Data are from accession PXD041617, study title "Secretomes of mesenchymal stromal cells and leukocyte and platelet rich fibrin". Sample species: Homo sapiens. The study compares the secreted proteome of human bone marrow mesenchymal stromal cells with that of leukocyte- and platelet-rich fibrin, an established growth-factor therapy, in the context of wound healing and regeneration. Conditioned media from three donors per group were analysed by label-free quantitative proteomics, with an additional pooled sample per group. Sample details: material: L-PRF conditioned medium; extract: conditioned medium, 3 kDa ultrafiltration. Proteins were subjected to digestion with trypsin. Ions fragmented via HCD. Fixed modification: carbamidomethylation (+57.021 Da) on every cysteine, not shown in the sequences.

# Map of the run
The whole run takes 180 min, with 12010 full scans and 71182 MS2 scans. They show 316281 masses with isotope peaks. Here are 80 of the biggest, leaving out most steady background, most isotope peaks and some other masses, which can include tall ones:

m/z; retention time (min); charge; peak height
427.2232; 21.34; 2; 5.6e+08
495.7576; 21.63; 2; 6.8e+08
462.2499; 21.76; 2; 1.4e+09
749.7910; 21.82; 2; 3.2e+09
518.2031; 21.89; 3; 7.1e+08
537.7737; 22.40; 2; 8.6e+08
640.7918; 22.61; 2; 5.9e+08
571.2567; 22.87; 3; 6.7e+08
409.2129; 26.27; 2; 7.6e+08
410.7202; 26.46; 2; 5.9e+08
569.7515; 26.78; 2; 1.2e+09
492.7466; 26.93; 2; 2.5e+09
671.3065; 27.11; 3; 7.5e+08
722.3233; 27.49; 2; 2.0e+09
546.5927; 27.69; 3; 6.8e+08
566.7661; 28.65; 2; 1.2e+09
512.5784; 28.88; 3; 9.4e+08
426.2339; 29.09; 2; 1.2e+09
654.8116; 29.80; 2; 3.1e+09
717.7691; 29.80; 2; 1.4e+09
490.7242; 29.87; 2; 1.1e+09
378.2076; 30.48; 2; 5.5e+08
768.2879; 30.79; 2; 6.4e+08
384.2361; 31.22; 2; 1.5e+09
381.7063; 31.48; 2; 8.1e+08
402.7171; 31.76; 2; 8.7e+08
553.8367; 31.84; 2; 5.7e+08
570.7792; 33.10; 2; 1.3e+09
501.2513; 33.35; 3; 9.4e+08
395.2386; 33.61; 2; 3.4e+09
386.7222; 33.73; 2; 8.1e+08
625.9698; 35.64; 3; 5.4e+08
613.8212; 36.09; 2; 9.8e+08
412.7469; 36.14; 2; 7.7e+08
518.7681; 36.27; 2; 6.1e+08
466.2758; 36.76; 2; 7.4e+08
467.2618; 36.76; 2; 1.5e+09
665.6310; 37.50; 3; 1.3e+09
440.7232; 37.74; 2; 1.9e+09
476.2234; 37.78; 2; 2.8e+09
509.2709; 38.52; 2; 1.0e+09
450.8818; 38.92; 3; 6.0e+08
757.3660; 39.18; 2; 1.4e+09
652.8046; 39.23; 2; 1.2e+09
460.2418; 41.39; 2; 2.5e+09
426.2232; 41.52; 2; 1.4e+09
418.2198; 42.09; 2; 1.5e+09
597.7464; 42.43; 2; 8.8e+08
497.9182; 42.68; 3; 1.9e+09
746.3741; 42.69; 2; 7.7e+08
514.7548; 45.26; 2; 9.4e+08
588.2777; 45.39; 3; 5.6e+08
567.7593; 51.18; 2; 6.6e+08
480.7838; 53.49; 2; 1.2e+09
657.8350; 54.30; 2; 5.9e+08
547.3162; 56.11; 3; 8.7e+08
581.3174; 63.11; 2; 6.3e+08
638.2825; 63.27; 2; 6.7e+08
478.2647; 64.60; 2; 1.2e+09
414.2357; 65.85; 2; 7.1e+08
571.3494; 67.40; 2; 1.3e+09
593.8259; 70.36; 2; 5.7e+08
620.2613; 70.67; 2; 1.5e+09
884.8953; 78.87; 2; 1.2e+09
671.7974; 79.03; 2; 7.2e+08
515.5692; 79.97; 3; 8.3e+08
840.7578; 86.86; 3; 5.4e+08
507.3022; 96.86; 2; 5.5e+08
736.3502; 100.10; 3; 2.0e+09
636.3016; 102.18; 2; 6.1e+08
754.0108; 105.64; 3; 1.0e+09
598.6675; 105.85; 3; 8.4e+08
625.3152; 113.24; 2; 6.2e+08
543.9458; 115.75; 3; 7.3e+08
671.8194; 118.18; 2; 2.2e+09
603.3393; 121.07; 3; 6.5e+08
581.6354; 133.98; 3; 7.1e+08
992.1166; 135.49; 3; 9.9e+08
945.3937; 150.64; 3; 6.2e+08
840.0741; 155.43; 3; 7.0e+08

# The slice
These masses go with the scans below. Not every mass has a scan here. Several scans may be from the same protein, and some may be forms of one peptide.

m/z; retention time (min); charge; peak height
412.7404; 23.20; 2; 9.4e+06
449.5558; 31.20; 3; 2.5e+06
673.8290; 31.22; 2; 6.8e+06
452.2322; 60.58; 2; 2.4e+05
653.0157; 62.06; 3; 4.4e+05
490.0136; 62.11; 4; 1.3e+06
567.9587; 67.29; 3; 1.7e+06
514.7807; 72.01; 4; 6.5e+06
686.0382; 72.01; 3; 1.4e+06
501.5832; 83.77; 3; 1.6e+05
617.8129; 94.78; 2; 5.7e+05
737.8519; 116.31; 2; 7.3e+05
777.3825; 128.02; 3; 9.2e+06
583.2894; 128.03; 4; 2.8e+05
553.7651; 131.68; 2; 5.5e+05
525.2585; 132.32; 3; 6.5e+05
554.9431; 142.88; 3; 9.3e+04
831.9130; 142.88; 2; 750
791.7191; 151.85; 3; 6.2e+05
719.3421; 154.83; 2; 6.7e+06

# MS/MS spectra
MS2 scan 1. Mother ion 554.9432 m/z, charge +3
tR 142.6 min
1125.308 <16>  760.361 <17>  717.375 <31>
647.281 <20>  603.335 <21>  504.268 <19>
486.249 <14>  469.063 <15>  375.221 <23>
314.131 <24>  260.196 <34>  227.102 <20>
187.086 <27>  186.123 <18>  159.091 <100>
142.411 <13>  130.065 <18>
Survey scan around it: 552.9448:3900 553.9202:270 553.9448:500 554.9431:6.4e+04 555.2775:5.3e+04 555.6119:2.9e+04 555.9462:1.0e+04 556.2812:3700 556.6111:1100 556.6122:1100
Proposed peptides:
#1 FPESWLWNVEDLK	99%
Protein: Complement C3 (C3, P01024)
What each peak is:
  159.091 imm(W)
  227.102 int PE
  260.196 y2+
  314.131 int PES
  375.221 y3+
  486.249 y4-H2O+
  504.268 y4+
  603.335 y5+
  647.281 b5+
  717.375 y6+
  760.361 b6+

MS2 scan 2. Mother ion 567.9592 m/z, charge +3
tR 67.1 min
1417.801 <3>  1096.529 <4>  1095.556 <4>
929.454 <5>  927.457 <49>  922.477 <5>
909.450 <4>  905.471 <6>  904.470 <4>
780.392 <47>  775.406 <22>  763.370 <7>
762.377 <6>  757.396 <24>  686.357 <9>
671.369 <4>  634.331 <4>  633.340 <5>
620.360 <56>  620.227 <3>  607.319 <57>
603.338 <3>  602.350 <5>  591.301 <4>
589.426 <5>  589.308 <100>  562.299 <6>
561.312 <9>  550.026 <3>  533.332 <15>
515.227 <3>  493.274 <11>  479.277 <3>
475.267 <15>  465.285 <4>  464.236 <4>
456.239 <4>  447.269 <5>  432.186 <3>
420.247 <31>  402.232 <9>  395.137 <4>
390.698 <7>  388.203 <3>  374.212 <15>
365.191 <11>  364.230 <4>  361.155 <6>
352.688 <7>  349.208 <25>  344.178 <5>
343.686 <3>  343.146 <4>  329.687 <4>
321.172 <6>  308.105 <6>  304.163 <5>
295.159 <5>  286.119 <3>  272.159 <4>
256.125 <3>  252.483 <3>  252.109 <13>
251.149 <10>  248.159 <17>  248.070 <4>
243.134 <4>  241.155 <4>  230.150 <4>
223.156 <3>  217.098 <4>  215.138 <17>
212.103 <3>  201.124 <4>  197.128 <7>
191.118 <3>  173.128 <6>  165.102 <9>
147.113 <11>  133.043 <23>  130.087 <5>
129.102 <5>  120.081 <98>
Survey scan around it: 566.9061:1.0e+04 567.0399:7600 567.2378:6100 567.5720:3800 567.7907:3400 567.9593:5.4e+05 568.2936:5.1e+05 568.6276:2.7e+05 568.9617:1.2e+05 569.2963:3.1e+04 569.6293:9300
Proposed peptides:
#1 ELLHNPAFCSLATTK	99%
Protein: Complement C3 (C3, P01024)
What each peak is:
  120.081 imm(F)
  129.102 y1-H2O+
  130.087 y1-NH3+
  133.043 imm(C(cam))
  147.113 y1+
  173.128 int SL-CO
  201.124 int SL
  212.103 int NP
  215.138 a2+
  223.156 int LH-CO
  230.150 y2-H2O+
  243.134 b2+
  248.070 int CS
  248.159 y2+
  251.149 int LH
  252.109 int HN
  272.159 int SLA
  295.159 b5-H2O++
  304.163 b5++
  308.105 int FC
  343.686 b6-H2O++
  344.178 b6-NH3++
  349.208 y3+
  352.688 b6++
  361.155 int CSL
  365.191 int LHN
  388.203 b7++
  390.698 y7++
  395.137 int FCS
  402.232 y4-H2O+
  420.247 y4+
  464.236 y8++
  465.285 a4+
  475.267 b4-H2O+
  493.274 b4+
  533.332 y5+
  589.308 b5-H2O+
  602.350 y6-H2O+
  603.338 y6-NH3+
  607.319 b5+
  620.360 y6+
  686.357 b6-H2O+
  757.396 b7-H2O+
  762.377 y7-H2O+
  763.370 y7-NH3+
  775.406 b7+
  780.392 y7+
  904.470 b8-H2O+
  909.450 y8-H2O+
  922.477 b8+
  927.457 y8+
  1095.556 y10+

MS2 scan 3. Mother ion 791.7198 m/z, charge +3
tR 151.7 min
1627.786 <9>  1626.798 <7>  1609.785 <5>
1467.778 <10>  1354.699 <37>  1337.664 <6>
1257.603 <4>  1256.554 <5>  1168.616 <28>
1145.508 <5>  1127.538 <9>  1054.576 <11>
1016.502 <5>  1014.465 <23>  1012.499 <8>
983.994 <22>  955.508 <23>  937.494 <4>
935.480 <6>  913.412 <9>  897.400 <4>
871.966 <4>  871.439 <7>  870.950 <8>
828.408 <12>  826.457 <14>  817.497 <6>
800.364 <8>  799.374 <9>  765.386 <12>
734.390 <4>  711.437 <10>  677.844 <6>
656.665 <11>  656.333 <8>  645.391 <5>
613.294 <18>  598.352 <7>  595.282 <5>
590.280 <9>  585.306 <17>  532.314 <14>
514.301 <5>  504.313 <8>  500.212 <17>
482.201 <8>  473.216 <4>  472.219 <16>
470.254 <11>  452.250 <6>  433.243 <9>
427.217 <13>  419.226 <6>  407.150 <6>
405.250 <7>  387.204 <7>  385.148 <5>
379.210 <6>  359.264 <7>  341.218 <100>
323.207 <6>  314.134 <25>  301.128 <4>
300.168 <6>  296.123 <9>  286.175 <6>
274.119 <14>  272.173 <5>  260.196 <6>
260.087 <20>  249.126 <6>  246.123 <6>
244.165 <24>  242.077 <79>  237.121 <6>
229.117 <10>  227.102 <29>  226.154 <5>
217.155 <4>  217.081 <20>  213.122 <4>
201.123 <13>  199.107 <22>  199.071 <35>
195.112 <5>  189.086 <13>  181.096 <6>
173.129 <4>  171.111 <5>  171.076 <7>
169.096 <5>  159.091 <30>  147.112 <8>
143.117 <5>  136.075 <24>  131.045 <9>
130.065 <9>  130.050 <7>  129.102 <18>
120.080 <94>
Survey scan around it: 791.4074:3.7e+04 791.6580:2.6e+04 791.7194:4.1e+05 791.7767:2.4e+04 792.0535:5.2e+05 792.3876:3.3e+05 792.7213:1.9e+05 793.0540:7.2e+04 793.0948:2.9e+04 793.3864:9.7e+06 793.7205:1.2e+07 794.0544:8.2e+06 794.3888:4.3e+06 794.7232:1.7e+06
Proposed peptides:
#1 (+43.01)-SEFPESWLWNVEDLKEPPK	85%
#2 other	15%
Protein: Complement C3 (C3, P01024)
What each peak is:
  120.080 imm(F)
  129.102 y1-H2O+
  131.045 b1+
  147.112 y1+
  159.091 imm(W)
  171.111 y3++
  189.086 int ES-CO
  195.112 int PP
  199.071 int ES-H2O
  199.107 int PE-CO
  201.123 int VE-CO
  217.081 int ES
  226.154 y2-H2O+
  227.102 int PE
  229.117 int VE
  242.077 b2-H2O+
  244.165 y2+
  246.123 int SW-CO
  260.087 b2+
  272.173 int WL-CO
  274.119 int SW
  296.123 int PES-H2O
  300.168 int WL
  301.128 int WN
  314.134 int PES
  323.207 y3-H2O+
  341.218 y3+
  387.204 int SWL
  407.150 b3+
  452.250 y4-H2O+
  470.254 y4+
  500.212 int PESW
  598.352 y5+
  613.294 int PESWL
  656.333 y16+++
  656.665 y16+++ isotope
  677.844 y11++
  711.437 y6+
  734.390 y12++
  799.374 int PESWLW
  826.457 y7+
  870.950 y14++
  935.480 y15++
  937.494 y8-H2O+
  955.508 y8+
  983.994 y16++
  1054.576 y9+
  1168.616 y10+
  1337.664 y11-NH3+
  1354.699 y11+
  1467.778 y12+

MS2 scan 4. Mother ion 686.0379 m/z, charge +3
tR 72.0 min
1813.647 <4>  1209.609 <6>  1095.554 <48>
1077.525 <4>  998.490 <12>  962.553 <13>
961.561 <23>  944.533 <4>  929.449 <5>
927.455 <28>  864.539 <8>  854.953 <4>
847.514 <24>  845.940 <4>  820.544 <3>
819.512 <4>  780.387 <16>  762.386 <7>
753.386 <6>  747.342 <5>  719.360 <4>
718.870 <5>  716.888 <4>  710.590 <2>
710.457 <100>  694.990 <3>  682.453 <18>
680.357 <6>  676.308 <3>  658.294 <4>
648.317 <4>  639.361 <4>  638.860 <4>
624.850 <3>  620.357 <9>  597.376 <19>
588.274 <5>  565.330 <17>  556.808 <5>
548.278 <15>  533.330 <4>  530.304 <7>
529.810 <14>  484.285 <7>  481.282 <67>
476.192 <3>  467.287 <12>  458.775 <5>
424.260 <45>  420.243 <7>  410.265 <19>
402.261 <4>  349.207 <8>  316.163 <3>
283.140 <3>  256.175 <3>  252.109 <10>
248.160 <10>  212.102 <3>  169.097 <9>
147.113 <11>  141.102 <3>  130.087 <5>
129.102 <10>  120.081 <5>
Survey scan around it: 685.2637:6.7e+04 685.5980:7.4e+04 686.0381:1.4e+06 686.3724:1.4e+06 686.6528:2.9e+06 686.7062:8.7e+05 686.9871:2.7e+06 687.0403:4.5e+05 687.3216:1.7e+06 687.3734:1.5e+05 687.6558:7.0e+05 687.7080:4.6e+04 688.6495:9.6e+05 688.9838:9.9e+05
Compared with scan 2, the neutral mass is about 354.24 Da heavier. Recurring here: scan 2's y2+, y3+, y4+, y5+, y6+, y7+, y8+ and y10+. Shifted by that mass, divided by the ion's charge: scan 2's b2+ to 597.376 (b5+ here), b4+ to 847.514 (b7+ here), b5+ to 961.561 (b8+ here), b5++ to 481.282 (b8++ here), b6++ to 529.810 (b9++ here).
Proposed peptides:
#1 VRVELLHNPAFCSLATTK	99%
Protein: Complement C3 (C3, P01024)
What each peak is:
  120.081 b2-NH3++
  129.102 y1-H2O+
  130.087 y1-NH3+
  141.102 int PA-CO
  147.113 y1+
  169.097 int PA
  212.102 int NP
  248.160 y2+
  252.109 int HN
  256.175 b2+
  283.140 int NPA
  316.163 int PAF
  349.207 y3+
  420.243 y4+
  424.260 b7++
  476.192 int PAFC
  481.282 b8++
  484.285 b4+
  529.810 b9++
  533.330 y5+
  548.278 y10++
  556.808 b10-NH3++
  565.330 b10++
  597.376 b5+
  620.357 y6+
  638.860 b11++
  639.361 b11++ isotope
  676.308 int PAFCSL
  680.357 precursor-NH3+++
  710.457 b6+
  718.870 b12++
  753.386 b13-H2O++
  762.386 b13++
  780.387 y7+
  845.940 b15-NH3++
  847.514 b7+
  927.455 y8+
  944.533 b8-NH3+
  961.561 b8+
  998.490 y9+
  1077.525 y10-H2O+
  1095.554 y10+
  1209.609 y11+

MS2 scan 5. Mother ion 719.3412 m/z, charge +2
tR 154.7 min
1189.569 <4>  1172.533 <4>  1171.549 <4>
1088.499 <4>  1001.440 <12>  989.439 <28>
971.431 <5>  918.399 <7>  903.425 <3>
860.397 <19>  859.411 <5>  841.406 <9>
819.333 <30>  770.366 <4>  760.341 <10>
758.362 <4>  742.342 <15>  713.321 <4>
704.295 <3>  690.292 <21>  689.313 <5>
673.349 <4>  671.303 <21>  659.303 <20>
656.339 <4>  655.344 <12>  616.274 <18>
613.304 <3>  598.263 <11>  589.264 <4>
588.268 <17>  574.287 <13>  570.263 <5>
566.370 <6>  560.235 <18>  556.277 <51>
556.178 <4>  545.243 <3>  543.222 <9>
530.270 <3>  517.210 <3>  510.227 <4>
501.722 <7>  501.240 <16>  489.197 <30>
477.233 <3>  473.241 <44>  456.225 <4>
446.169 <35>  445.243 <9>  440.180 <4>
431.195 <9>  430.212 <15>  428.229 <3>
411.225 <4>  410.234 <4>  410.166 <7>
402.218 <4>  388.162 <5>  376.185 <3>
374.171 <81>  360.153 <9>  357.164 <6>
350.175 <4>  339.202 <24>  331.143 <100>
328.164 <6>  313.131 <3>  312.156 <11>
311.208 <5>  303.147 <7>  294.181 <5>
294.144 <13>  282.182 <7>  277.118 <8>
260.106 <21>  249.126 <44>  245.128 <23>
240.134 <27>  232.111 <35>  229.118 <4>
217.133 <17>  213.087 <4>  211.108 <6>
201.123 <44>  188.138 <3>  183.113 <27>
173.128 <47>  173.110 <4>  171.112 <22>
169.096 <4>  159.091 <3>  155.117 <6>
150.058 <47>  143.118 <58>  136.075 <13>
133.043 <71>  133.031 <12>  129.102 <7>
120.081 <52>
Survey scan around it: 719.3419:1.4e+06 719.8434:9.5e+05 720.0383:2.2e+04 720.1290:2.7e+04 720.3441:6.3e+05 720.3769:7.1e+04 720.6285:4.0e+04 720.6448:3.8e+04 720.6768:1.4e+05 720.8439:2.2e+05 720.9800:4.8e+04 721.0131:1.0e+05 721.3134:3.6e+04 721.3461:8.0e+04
Proposed peptides:
#1 GICVADPFEVTVM	99%
Protein: Complement C3 (C3, P01024)
What each peak is:
  120.081 imm(F)
  133.043 imm(C(cam))
  143.118 a2+
  150.058 y1+
  171.112 b2+
  249.126 y2+
  303.147 a3+
  313.131 b3-H2O+
  331.143 b3+
  350.175 y3+
  360.153 int DPF
  374.171 int PFE
  376.185 int FEV
  402.218 a4+
  430.212 b4+
  431.195 int ADPF
  446.169 int CVAD
  473.241 int PFEV
  477.233 int FEVT
  489.197 int DPFE
  574.287 int PFEVT
  598.263 b6-H2O+
  616.274 b6+
  713.321 b7+
  860.397 b8+
  971.431 b9-H2O+
  989.439 b9+
  1088.499 b10+
  1171.549 b11-H2O+

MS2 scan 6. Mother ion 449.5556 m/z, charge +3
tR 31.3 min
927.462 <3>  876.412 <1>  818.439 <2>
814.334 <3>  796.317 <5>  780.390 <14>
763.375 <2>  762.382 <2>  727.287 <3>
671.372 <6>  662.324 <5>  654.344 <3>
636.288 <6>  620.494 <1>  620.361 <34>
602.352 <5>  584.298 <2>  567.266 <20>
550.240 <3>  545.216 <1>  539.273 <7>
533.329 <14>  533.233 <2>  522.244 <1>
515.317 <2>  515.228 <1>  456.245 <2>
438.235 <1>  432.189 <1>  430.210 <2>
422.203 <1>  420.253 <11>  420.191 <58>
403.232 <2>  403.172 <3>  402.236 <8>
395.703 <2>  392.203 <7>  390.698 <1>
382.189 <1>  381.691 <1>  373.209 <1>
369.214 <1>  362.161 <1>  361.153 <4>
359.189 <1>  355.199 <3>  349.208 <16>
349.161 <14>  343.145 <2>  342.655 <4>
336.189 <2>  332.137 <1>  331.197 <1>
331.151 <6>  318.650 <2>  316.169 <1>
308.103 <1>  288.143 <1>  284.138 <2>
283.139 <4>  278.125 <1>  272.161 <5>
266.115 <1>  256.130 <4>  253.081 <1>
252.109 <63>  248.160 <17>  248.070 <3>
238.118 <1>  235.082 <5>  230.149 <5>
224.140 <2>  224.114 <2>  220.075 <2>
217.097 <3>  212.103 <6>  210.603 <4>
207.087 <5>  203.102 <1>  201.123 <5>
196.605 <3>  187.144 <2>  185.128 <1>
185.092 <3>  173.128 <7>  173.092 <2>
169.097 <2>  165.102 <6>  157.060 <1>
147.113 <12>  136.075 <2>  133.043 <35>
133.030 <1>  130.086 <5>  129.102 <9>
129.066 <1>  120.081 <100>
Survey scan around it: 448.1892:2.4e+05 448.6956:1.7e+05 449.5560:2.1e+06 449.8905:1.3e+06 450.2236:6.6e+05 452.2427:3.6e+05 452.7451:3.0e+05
Compared with scan 2, this peptide measures about 355.21 Da lighter. Recurring here: scan 2's y1+, y2+, y3+, y5+, y6+, y7+, y7++ and y8+. Shifted by that mass, divided by the ion's charge: scan 2's b5+ to 252.109 (b2+ here), b7++ to 210.603 (b4++ here), b8+ to 567.266 (b5+ here).
Proposed peptides:
#1 HNPAFCSLATTK	99%
Protein: Complement C3 (C3, P01024)
What each peak is:
  120.081 imm(F)
  129.102 y1-H2O+
  130.086 y1-NH3+
  133.043 imm(C(cam))
  147.113 y1+
  169.097 int PA
  173.092 int AT
  173.128 int SL-CO
  185.092 int TT-H2O
  185.128 int LA
  201.123 int SL
  203.102 int TT
  210.603 b4++
  212.103 int NP
  220.075 int CS-CO
  224.114 a2+
  230.149 y2-H2O+
  235.082 b2-NH3+
  248.070 int CS
  248.160 y2+
  252.109 b2+
  272.161 int SLA
  283.139 int NPA
  284.138 b5++
  308.103 int FC
  331.151 b3-H2O+
  331.197 y3-H2O+
  332.137 b3-NH3+
  343.145 int CSL-H2O
  349.161 b3+
  349.208 y3+
  361.153 int CSL
  373.209 int SLAT
  381.691 y7-H2O++
  382.189 y7-NH3++
  390.698 y7++
  402.236 y4-H2O+
  403.172 b4-NH3+
  430.210 int NPAF
  432.189 int CSLA
  515.317 y5-H2O+
  533.329 y5+
  539.273 y10-H2O++
  550.240 b5-NH3+
  567.266 b5+
  602.352 y6-H2O+
  620.361 y6+
  762.382 y7-H2O+
  780.390 y7+
  796.317 b7-H2O+
  814.334 b7+
  927.462 y8+

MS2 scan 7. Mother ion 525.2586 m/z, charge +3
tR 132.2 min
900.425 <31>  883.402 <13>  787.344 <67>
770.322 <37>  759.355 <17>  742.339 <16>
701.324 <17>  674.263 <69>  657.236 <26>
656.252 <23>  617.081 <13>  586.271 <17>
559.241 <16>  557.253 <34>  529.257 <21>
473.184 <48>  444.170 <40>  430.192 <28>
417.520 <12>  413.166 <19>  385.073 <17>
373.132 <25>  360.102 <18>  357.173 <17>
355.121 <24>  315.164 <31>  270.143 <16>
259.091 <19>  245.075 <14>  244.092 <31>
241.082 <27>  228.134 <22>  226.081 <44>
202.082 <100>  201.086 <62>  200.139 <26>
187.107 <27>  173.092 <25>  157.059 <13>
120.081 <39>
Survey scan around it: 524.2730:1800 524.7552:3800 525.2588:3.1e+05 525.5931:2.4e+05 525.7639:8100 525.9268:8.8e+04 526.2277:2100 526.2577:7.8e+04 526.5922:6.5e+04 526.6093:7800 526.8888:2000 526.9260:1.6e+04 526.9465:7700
Proposed peptides:
#1 SNLDEDIIAEENIV	99%
Protein: Complement C3 (C3, P01024)
What each peak is:
  173.092 int AE-CO
  200.139 int NL-CO
  201.086 int AE
  202.082 b2+
  226.081 int EN-H2O
  228.134 int NL
  241.082 int EE-H2O
  244.092 int EN
  245.075 int DE
  259.091 int EE
  315.164 b3+
  357.173 int ENI
  360.102 int DED
  373.132 int EEN
  413.166 b4-NH3+
  430.192 b4+
  444.170 int AEEN
  473.184 int LDED
  559.241 b5+
  586.271 y5-NH3+
  656.252 b6-H2O+
  657.236 b6-NH3+
  674.263 b6+
  770.322 b7-NH3+
  787.344 b7+
  883.402 b8-NH3+
  900.425 b8+

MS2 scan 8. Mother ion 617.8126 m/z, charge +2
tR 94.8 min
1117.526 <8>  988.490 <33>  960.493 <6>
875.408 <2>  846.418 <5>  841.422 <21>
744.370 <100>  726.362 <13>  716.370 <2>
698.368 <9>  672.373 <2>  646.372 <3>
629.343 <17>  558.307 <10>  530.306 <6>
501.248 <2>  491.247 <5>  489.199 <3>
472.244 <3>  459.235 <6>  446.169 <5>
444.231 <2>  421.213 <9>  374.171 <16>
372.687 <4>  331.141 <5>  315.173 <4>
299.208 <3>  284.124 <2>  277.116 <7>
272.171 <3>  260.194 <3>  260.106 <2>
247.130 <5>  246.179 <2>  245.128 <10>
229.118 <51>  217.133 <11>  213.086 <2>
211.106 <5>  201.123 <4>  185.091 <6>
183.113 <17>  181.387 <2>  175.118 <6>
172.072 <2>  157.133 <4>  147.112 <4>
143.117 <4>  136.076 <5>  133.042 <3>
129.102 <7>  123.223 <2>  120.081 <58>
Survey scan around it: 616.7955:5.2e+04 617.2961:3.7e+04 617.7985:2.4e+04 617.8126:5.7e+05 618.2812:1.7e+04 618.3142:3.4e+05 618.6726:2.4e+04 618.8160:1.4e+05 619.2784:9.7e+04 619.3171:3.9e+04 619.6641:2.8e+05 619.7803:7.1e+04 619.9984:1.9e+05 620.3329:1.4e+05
Proposed peptides:
#1 KGICVADPFEV	99%
Protein: Complement C3 (C3, P01024)
What each peak is:
  120.081 imm(F)
  133.042 imm(C(cam))
  185.091 int DP-CO
  213.086 int DP
  217.133 int PF-CO
  229.118 y2-H2O+
  245.128 int PF
  247.130 y2+
  260.106 int CV
  277.116 int FE
  284.124 int ADP
  299.208 b3+
  315.173 b6++
  331.141 int GIC
  372.687 b7++
  374.171 int PFE
  421.213 b8++
  446.169 int CVAD
  459.235 b4+
  489.199 int DPFE
  491.247 y4+
  558.307 b5+
  629.343 b6+
  716.370 a7+
  726.362 b7-H2O+
  744.370 b7+
  841.422 b8+
  960.493 a9+
  988.490 b9+
  1117.526 b10+

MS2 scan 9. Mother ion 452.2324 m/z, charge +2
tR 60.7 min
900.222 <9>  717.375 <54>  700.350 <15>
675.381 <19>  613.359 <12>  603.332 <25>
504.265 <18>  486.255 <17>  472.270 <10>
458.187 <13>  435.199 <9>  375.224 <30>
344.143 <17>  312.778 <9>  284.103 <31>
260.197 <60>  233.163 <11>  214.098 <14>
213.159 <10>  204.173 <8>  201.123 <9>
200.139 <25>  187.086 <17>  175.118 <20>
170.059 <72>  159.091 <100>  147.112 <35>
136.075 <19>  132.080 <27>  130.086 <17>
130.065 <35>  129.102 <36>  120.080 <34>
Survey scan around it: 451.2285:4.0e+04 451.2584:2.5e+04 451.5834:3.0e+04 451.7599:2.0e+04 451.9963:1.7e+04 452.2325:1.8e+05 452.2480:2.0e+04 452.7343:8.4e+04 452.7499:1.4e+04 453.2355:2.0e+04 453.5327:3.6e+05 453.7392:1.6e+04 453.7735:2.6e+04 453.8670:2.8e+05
Against scan 1, this peptide measures about 759.36 Da lighter. The peaks in common include scan 1's y2+, y3+, y4+, y5+ and y6+.
Proposed peptides:
#1 WNVEDLK	99%
Protein: Complement C3 (C3, P01024)
What each peak is:
  129.102 y1-H2O+
  130.086 y1-NH3+
  147.112 y1+
  159.091 imm(W)
  260.197 y2+
  284.103 b2-NH3+
  344.143 int VED
  375.224 y3+
  458.187 int NVED
  486.255 y4-H2O+
  504.265 y4+
  603.332 y5+
  700.350 y6-NH3+
  717.375 y6+

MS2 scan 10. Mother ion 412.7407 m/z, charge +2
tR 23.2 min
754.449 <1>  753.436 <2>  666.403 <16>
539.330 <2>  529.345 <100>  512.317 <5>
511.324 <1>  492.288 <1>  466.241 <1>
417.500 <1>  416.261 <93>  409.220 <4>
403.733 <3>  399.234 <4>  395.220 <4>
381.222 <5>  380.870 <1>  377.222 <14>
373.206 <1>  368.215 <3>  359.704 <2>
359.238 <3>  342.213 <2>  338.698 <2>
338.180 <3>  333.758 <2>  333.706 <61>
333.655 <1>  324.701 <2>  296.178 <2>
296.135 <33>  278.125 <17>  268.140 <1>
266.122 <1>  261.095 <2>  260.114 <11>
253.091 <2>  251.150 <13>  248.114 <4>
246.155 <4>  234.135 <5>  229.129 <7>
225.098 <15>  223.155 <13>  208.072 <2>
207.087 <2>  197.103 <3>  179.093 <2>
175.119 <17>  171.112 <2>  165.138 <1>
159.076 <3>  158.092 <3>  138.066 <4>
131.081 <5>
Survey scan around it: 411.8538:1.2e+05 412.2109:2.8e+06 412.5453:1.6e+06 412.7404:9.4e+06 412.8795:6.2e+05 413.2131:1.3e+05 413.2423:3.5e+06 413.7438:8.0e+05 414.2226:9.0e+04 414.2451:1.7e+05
Proposed peptides:
#1 ASHLGLAR	99%
Protein: Complement C3 (C3, P01024)
What each peak is:
  131.081 a2+
  158.092 y1-NH3+
  159.076 b2+
  171.112 int LG
  175.119 y1+
  197.103 int SH-CO
  207.087 int SH-H2O
  223.155 int HL-CO
  225.098 int SH
  229.129 y2-NH3+
  246.155 y2+
  251.150 int HL
  268.140 a3+
  278.125 b3-H2O+
  296.135 b3+
  333.706 y6++
  338.180 int SHL
  342.213 y3-NH3+
  359.238 y3+
  368.215 y7-H2O++
  377.222 y7++
  381.222 a4+
  399.234 y4-NH3+
  403.733 precursor-H2O++
  409.220 b4+
  416.261 y4+
  466.241 b5+
  512.317 y5-NH3+
  529.345 y5+
  666.403 y6+
  753.436 y7+

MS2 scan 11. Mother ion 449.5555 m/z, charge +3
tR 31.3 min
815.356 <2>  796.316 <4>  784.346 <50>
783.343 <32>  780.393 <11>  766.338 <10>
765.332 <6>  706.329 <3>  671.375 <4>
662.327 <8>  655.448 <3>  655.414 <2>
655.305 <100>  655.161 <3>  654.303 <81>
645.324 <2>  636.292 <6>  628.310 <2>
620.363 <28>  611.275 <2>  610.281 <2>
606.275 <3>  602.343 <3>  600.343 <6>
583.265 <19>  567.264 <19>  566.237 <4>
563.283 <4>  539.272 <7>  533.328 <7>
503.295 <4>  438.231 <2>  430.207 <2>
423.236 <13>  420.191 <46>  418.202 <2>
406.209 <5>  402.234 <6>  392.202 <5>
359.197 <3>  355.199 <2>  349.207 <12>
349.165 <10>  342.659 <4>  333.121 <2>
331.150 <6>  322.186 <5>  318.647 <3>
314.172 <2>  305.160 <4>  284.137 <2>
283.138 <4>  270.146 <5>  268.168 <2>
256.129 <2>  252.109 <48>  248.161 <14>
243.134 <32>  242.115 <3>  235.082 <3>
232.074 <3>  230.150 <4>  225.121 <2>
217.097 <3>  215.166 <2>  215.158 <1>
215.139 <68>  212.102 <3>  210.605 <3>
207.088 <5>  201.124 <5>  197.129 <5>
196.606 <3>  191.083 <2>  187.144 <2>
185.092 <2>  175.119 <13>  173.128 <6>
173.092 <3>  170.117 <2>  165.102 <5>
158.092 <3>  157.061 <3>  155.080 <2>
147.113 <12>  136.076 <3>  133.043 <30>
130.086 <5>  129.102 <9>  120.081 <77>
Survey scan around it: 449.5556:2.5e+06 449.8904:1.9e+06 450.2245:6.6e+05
Same precursor as scan 6 and at about the same time. Shared peaks include scan 6's b5+, b5++, y1+, y2+, y3+, y5+, y6+ and y7+.
Proposed peptides:
#1 HNPAFCSLATTK	99%
Protein: Complement C3 (C3, P01024)
What each peak is:
  120.081 imm(F)
  129.102 y1-H2O+
  130.086 y1-NH3+
  133.043 imm(C(cam))
  147.113 y1+
  210.605 b4++
  230.150 y2-H2O+
  235.082 b2-NH3+
  248.161 y2+
  252.109 b2+
  283.138 int NPA
  284.137 b5++
  331.150 b3-H2O+
  349.165 b3+
  349.207 y3+
  392.202 a4+
  402.234 y4-H2O+
  420.191 b4+
  430.207 int NPAF
  533.328 y5+
  539.272 y10-H2O++
  567.264 b5+
  602.343 y6-H2O+
  620.363 y6+
  780.393 y7+
  796.316 b7-H2O+

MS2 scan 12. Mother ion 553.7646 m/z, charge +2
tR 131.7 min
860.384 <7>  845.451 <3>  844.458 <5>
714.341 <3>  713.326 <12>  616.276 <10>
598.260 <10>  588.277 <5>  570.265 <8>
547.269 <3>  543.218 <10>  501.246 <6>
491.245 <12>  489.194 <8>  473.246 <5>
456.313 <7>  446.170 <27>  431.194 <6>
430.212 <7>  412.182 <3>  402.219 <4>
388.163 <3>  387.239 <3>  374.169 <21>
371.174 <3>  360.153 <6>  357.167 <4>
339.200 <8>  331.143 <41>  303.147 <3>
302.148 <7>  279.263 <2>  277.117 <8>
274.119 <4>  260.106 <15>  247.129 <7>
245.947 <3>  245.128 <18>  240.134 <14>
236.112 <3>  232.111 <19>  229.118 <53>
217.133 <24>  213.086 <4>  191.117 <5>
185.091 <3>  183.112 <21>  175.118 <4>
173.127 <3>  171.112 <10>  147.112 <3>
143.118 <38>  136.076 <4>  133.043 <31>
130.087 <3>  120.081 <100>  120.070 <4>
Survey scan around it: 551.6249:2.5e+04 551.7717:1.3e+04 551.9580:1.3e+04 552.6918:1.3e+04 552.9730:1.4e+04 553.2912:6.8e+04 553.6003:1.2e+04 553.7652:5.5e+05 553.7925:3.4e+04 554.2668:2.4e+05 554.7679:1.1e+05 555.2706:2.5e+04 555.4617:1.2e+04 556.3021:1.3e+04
Relative to scan 8, this peptide measures about 128.10 Da lighter. Shared peaks include scan 8's y2+ and y4+. Moved by the same mass: that scan's b3+ to 171.112 (b2+ here), b4+ to 331.143 (b3+ here), b5+ to 430.212 (b4+ here), b6+ to 501.246 (b5+ here), b7+ to 616.276 (b6+ here).
Proposed peptides:
#1 GICVADPFEV	99%
Protein: Complement C3 (C3, P01024)
What each peak is:
  120.081 imm(F)
  133.043 imm(C(cam))
  143.118 a2+
  171.112 b2+
  185.091 int DP-CO
  213.086 int DP
  217.133 int PF-CO
  229.118 y2-H2O+
  232.111 int CV-CO
  245.128 int PF
  247.129 y2+
  260.106 int CV
  274.119 int IC
  277.117 int FE
  303.147 a3+
  331.143 b3+
  360.153 int DPF
  374.169 int PFE
  430.212 b4+
  431.194 int ADPF
  446.170 int CVAD
  473.246 y4-H2O+
  489.194 int DPFE
  491.245 y4+
  501.246 b5+
  588.277 y5-H2O+
  598.260 b6-H2O+
  616.276 b6+
  713.326 b7+
  860.384 b8+

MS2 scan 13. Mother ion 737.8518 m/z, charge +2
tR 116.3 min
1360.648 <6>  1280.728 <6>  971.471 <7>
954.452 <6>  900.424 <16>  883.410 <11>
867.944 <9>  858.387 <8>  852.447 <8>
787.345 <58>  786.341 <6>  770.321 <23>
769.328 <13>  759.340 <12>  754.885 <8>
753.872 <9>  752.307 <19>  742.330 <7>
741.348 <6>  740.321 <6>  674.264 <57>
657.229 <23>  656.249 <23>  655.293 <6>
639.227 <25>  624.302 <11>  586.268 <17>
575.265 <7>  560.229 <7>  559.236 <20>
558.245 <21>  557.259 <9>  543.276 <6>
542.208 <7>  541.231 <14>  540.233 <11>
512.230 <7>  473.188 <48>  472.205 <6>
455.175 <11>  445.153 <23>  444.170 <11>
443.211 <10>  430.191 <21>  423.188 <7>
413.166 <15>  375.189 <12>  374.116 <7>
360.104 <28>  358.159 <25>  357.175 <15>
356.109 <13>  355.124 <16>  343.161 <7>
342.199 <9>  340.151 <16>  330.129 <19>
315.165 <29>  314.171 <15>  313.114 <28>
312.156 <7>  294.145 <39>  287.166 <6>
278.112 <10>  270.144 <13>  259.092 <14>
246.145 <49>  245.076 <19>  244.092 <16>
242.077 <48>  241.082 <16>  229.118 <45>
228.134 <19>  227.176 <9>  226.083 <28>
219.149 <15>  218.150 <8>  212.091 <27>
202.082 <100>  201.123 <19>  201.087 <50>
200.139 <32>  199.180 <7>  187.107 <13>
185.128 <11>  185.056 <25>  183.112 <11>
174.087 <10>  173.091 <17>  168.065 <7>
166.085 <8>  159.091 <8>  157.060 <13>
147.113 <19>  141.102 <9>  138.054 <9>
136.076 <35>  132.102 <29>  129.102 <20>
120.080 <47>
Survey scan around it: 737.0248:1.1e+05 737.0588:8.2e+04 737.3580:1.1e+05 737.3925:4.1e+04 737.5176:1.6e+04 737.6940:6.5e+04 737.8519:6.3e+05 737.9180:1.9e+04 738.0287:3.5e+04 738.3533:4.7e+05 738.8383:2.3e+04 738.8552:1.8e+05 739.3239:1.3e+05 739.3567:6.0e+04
Against scan 7, this peptide measures about 99.06 Da lighter. Shared peaks include scan 7's b2+, b3+, b4+, b5+, b6+, b7+ and b8+.
Proposed peptides:
#1 SNLDEDIIAEENI	99%
Protein: Complement C3 (C3, P01024)
What each peak is:
  132.102 y1+
  174.087 a2+
  185.056 b2-NH3+
  202.082 b2+
  228.134 y2-H2O+
  229.118 y2-NH3+
  246.145 y2+
  287.166 a3+
  314.171 int IAE
  315.165 b3+
  330.129 int AEE
  343.161 int NLD
  357.175 y3-H2O+
  358.159 y3-NH3+
  360.104 int DED
  375.189 y3+
  413.166 b4-NH3+
  430.191 b4+
  443.211 int IAEE
  444.170 int AEEN
  472.205 int NLDE
  473.188 int LDED
  541.231 b5-H2O+
  542.208 b5-NH3+
  557.259 y5-H2O+
  558.245 y5-NH3+
  559.236 b5+
  575.265 y5+
  656.249 b6-H2O+
  657.229 b6-NH3+
  674.264 b6+
  769.328 b7-H2O+
  770.321 b7-NH3+
  787.345 b7+
  883.410 b8-NH3+
  900.424 b8+
  954.452 b9-NH3+
  971.471 b9+

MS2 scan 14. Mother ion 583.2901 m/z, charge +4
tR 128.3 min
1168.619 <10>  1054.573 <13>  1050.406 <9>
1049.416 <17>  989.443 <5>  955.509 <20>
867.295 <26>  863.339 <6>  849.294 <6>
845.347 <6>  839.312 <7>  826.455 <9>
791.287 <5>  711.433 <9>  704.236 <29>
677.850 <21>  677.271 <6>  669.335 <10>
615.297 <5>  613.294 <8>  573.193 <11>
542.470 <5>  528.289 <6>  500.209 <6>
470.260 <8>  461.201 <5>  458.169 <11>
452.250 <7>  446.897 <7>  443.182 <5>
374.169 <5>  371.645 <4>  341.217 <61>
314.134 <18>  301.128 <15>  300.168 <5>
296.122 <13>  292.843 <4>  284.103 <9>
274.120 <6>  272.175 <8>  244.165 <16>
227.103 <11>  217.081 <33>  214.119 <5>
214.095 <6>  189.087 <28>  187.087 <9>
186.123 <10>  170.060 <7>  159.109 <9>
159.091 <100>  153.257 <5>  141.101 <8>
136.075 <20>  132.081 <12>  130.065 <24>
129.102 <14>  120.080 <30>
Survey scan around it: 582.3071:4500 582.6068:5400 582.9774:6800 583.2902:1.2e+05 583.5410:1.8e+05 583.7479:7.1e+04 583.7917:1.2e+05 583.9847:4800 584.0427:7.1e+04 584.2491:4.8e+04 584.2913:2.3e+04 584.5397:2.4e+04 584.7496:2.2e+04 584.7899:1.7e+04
Against scan 3, the neutral mass is about 43.01 Da lighter. The peaks in common include that scan's y3+, y4+, y6+, y7+, y8+, y9+, y10+ and y11++. Shifted by that mass: that scan's b2+ to 217.081.
Proposed peptides:
#1 SEFPESWLWNVEDLKEPPK	99%
Protein: Complement C3 (C3, P01024)
What each peak is:
  120.080 imm(F)
  129.102 y1-H2O+
  159.091 imm(W)
  186.123 int NV-CO
  189.087 a2+
  214.119 int NV
  217.081 b2+
  227.103 int PE
  244.165 y2+
  272.175 int WL-CO
  274.120 int SW
  296.122 int PES-H2O
  300.168 int WL
  301.128 int WN
  314.134 int PES
  341.217 y3+
  374.169 int EFP
  452.250 y4-H2O+
  461.201 b4+
  470.260 y4+
  500.209 int PESW
  613.294 int PESWL
  669.335 y11-NH3++
  677.271 b6+
  677.850 y11++
  711.433 y6+
  826.455 y7+
  845.347 b7-H2O+
  955.509 y8+
  1054.573 y9+
  1168.619 y10+

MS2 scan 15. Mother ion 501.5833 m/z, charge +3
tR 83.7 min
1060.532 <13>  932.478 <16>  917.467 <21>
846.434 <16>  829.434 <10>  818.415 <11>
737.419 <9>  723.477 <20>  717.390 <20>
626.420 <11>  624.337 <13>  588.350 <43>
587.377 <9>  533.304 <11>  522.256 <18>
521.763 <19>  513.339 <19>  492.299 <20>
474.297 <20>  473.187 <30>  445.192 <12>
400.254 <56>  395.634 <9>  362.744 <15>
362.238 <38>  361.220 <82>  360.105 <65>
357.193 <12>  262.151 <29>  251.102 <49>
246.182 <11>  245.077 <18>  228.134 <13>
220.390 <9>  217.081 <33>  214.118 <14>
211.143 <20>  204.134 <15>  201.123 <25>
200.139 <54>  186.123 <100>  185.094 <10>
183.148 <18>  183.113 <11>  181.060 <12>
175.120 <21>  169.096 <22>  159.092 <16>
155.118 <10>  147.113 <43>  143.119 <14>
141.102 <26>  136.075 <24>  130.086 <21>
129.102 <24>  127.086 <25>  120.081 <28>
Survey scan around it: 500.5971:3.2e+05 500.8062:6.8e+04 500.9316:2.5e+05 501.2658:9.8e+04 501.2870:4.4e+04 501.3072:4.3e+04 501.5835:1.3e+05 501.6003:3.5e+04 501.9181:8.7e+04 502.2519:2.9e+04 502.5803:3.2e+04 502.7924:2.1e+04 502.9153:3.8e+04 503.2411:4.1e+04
Proposed peptides:
#1 DEDIIAEENIVSR	99%
Protein: Complement C3 (C3, P01024)
What each peak is:
  175.120 y1+
  217.081 a2+
  245.077 b2+
  262.151 y2+
  360.105 b3+
  361.220 y3+
  445.192 a4+
  473.187 b4+
  474.297 y4+
  588.350 y5+
  717.390 y6+
  846.434 y7+
  917.467 y8+

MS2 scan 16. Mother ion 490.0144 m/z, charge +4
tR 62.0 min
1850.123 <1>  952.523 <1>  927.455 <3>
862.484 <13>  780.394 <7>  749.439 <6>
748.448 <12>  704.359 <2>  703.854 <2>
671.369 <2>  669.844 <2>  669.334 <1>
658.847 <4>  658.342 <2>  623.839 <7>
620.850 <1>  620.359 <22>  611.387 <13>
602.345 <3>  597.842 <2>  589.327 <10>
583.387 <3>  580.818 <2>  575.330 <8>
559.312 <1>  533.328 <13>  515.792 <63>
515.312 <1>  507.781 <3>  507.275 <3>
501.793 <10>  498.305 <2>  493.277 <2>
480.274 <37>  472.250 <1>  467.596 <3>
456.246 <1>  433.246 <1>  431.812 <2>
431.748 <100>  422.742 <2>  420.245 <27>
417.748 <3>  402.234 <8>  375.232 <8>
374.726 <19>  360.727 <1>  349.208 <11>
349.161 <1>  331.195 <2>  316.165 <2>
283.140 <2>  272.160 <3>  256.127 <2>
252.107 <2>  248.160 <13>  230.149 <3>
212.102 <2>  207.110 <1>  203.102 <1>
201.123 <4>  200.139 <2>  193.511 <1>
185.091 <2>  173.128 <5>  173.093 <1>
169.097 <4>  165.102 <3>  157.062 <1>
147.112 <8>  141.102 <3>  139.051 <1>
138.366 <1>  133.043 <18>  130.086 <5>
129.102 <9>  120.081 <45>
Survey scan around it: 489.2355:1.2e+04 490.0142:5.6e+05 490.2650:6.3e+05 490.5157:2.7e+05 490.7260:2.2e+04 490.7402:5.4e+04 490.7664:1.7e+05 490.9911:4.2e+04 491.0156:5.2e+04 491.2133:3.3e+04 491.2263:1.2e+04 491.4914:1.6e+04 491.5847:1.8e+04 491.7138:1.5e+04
Relative to scan 4, this peptide measures about 99.06 Da lighter. The peaks in common include that scan's y1+, y2+, y3+, y4+, y5+, y6+, y7+ and y8+. Shifted by that mass, divided by the ion's charge: scan 4's b5+ to 498.305 (b4+ here), b6+ to 611.387 (b5+ here), b7+ to 748.448 (b6+ here), b7++ to 374.726 (b6++ here), b8+ to 862.484 (b7+ here).
Proposed peptides:
#1 RVELLHNPAFCSLATTK	99%
Protein: Complement C3 (C3, P01024)
What each peak is:
  120.081 b2-NH3++
  129.102 y1-H2O+
  130.086 y1-NH3+
  133.043 imm(C(cam))
  141.102 int PA-CO
  147.112 y1+
  169.097 int PA
  173.093 int AT
  173.128 int SL-CO
  185.091 int TT-H2O
  201.123 int SL
  203.102 int TT
  212.102 int NP
  230.149 y2-H2O+
  248.160 y2+
  252.107 int HN
  272.160 int SLA
  283.140 int NPA
  316.165 int PAF
  331.195 y3-H2O+
  349.161 int HNP
  349.208 y3+
  374.726 b6++
  402.234 y4-H2O+
  420.245 y4+
  422.742 b7-H2O++
  431.748 b7++
  480.274 b8++
  493.277 int ELLH
  498.305 b4+
  507.275 b9-NH3++
  507.781 b9-NH3++ isotope
  515.312 y5-H2O+
  515.792 b9++
  533.328 y5+
  580.818 b10-NH3++
  589.327 b10++
  602.345 y6-H2O+
  611.387 b5+
  620.359 y6+
  703.854 b12-H2O++
  704.359 b12-H2O++ isotope
  748.448 b6+
  780.394 y7+
  862.484 b7+
  927.455 y8+

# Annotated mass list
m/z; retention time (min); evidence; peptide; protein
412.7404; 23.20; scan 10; ASHLGLAR; C3
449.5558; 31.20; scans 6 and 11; HNPAFCSLATTK; C3
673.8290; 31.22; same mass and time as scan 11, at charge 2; HNPAFCSLATTK; C3
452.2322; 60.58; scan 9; WNVEDLK; C3
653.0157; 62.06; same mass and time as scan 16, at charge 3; RVELLHNPAFCSLATTK; C3
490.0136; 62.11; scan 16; RVELLHNPAFCSLATTK; C3
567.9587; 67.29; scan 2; ELLHNPAFCSLATTK; C3
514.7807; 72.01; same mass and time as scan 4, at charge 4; VRVELLHNPAFCSLATTK; C3
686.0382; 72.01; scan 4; VRVELLHNPAFCSLATTK; C3
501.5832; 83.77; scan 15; DEDIIAEENIVSR; C3
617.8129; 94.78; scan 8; KGICVADPFEV; C3
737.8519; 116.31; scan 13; SNLDEDIIAEENI; C3
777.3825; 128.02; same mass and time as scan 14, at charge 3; SEFPESWLWNVEDLKEPPK; C3
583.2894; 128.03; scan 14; SEFPESWLWNVEDLKEPPK; C3
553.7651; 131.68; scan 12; GICVADPFEV; C3
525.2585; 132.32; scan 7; SNLDEDIIAEENIV; C3
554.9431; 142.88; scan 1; FPESWLWNVEDLK; C3
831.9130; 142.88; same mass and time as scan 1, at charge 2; FPESWLWNVEDLK; C3
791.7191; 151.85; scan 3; (+43.01)-SEFPESWLWNVEDLKEPPK; C3
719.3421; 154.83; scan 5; GICVADPFEVTVM; C3

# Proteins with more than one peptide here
- Scans 1, 2, 3, 4, 5, 6, 7, 8, 9, 10, 11, 12, 13, 14, 15 and 16: 14 peptides of Complement C3 (C3, P01024). These scans cover residues 741-783, 813-826 and 862-879 of its 1663 residues.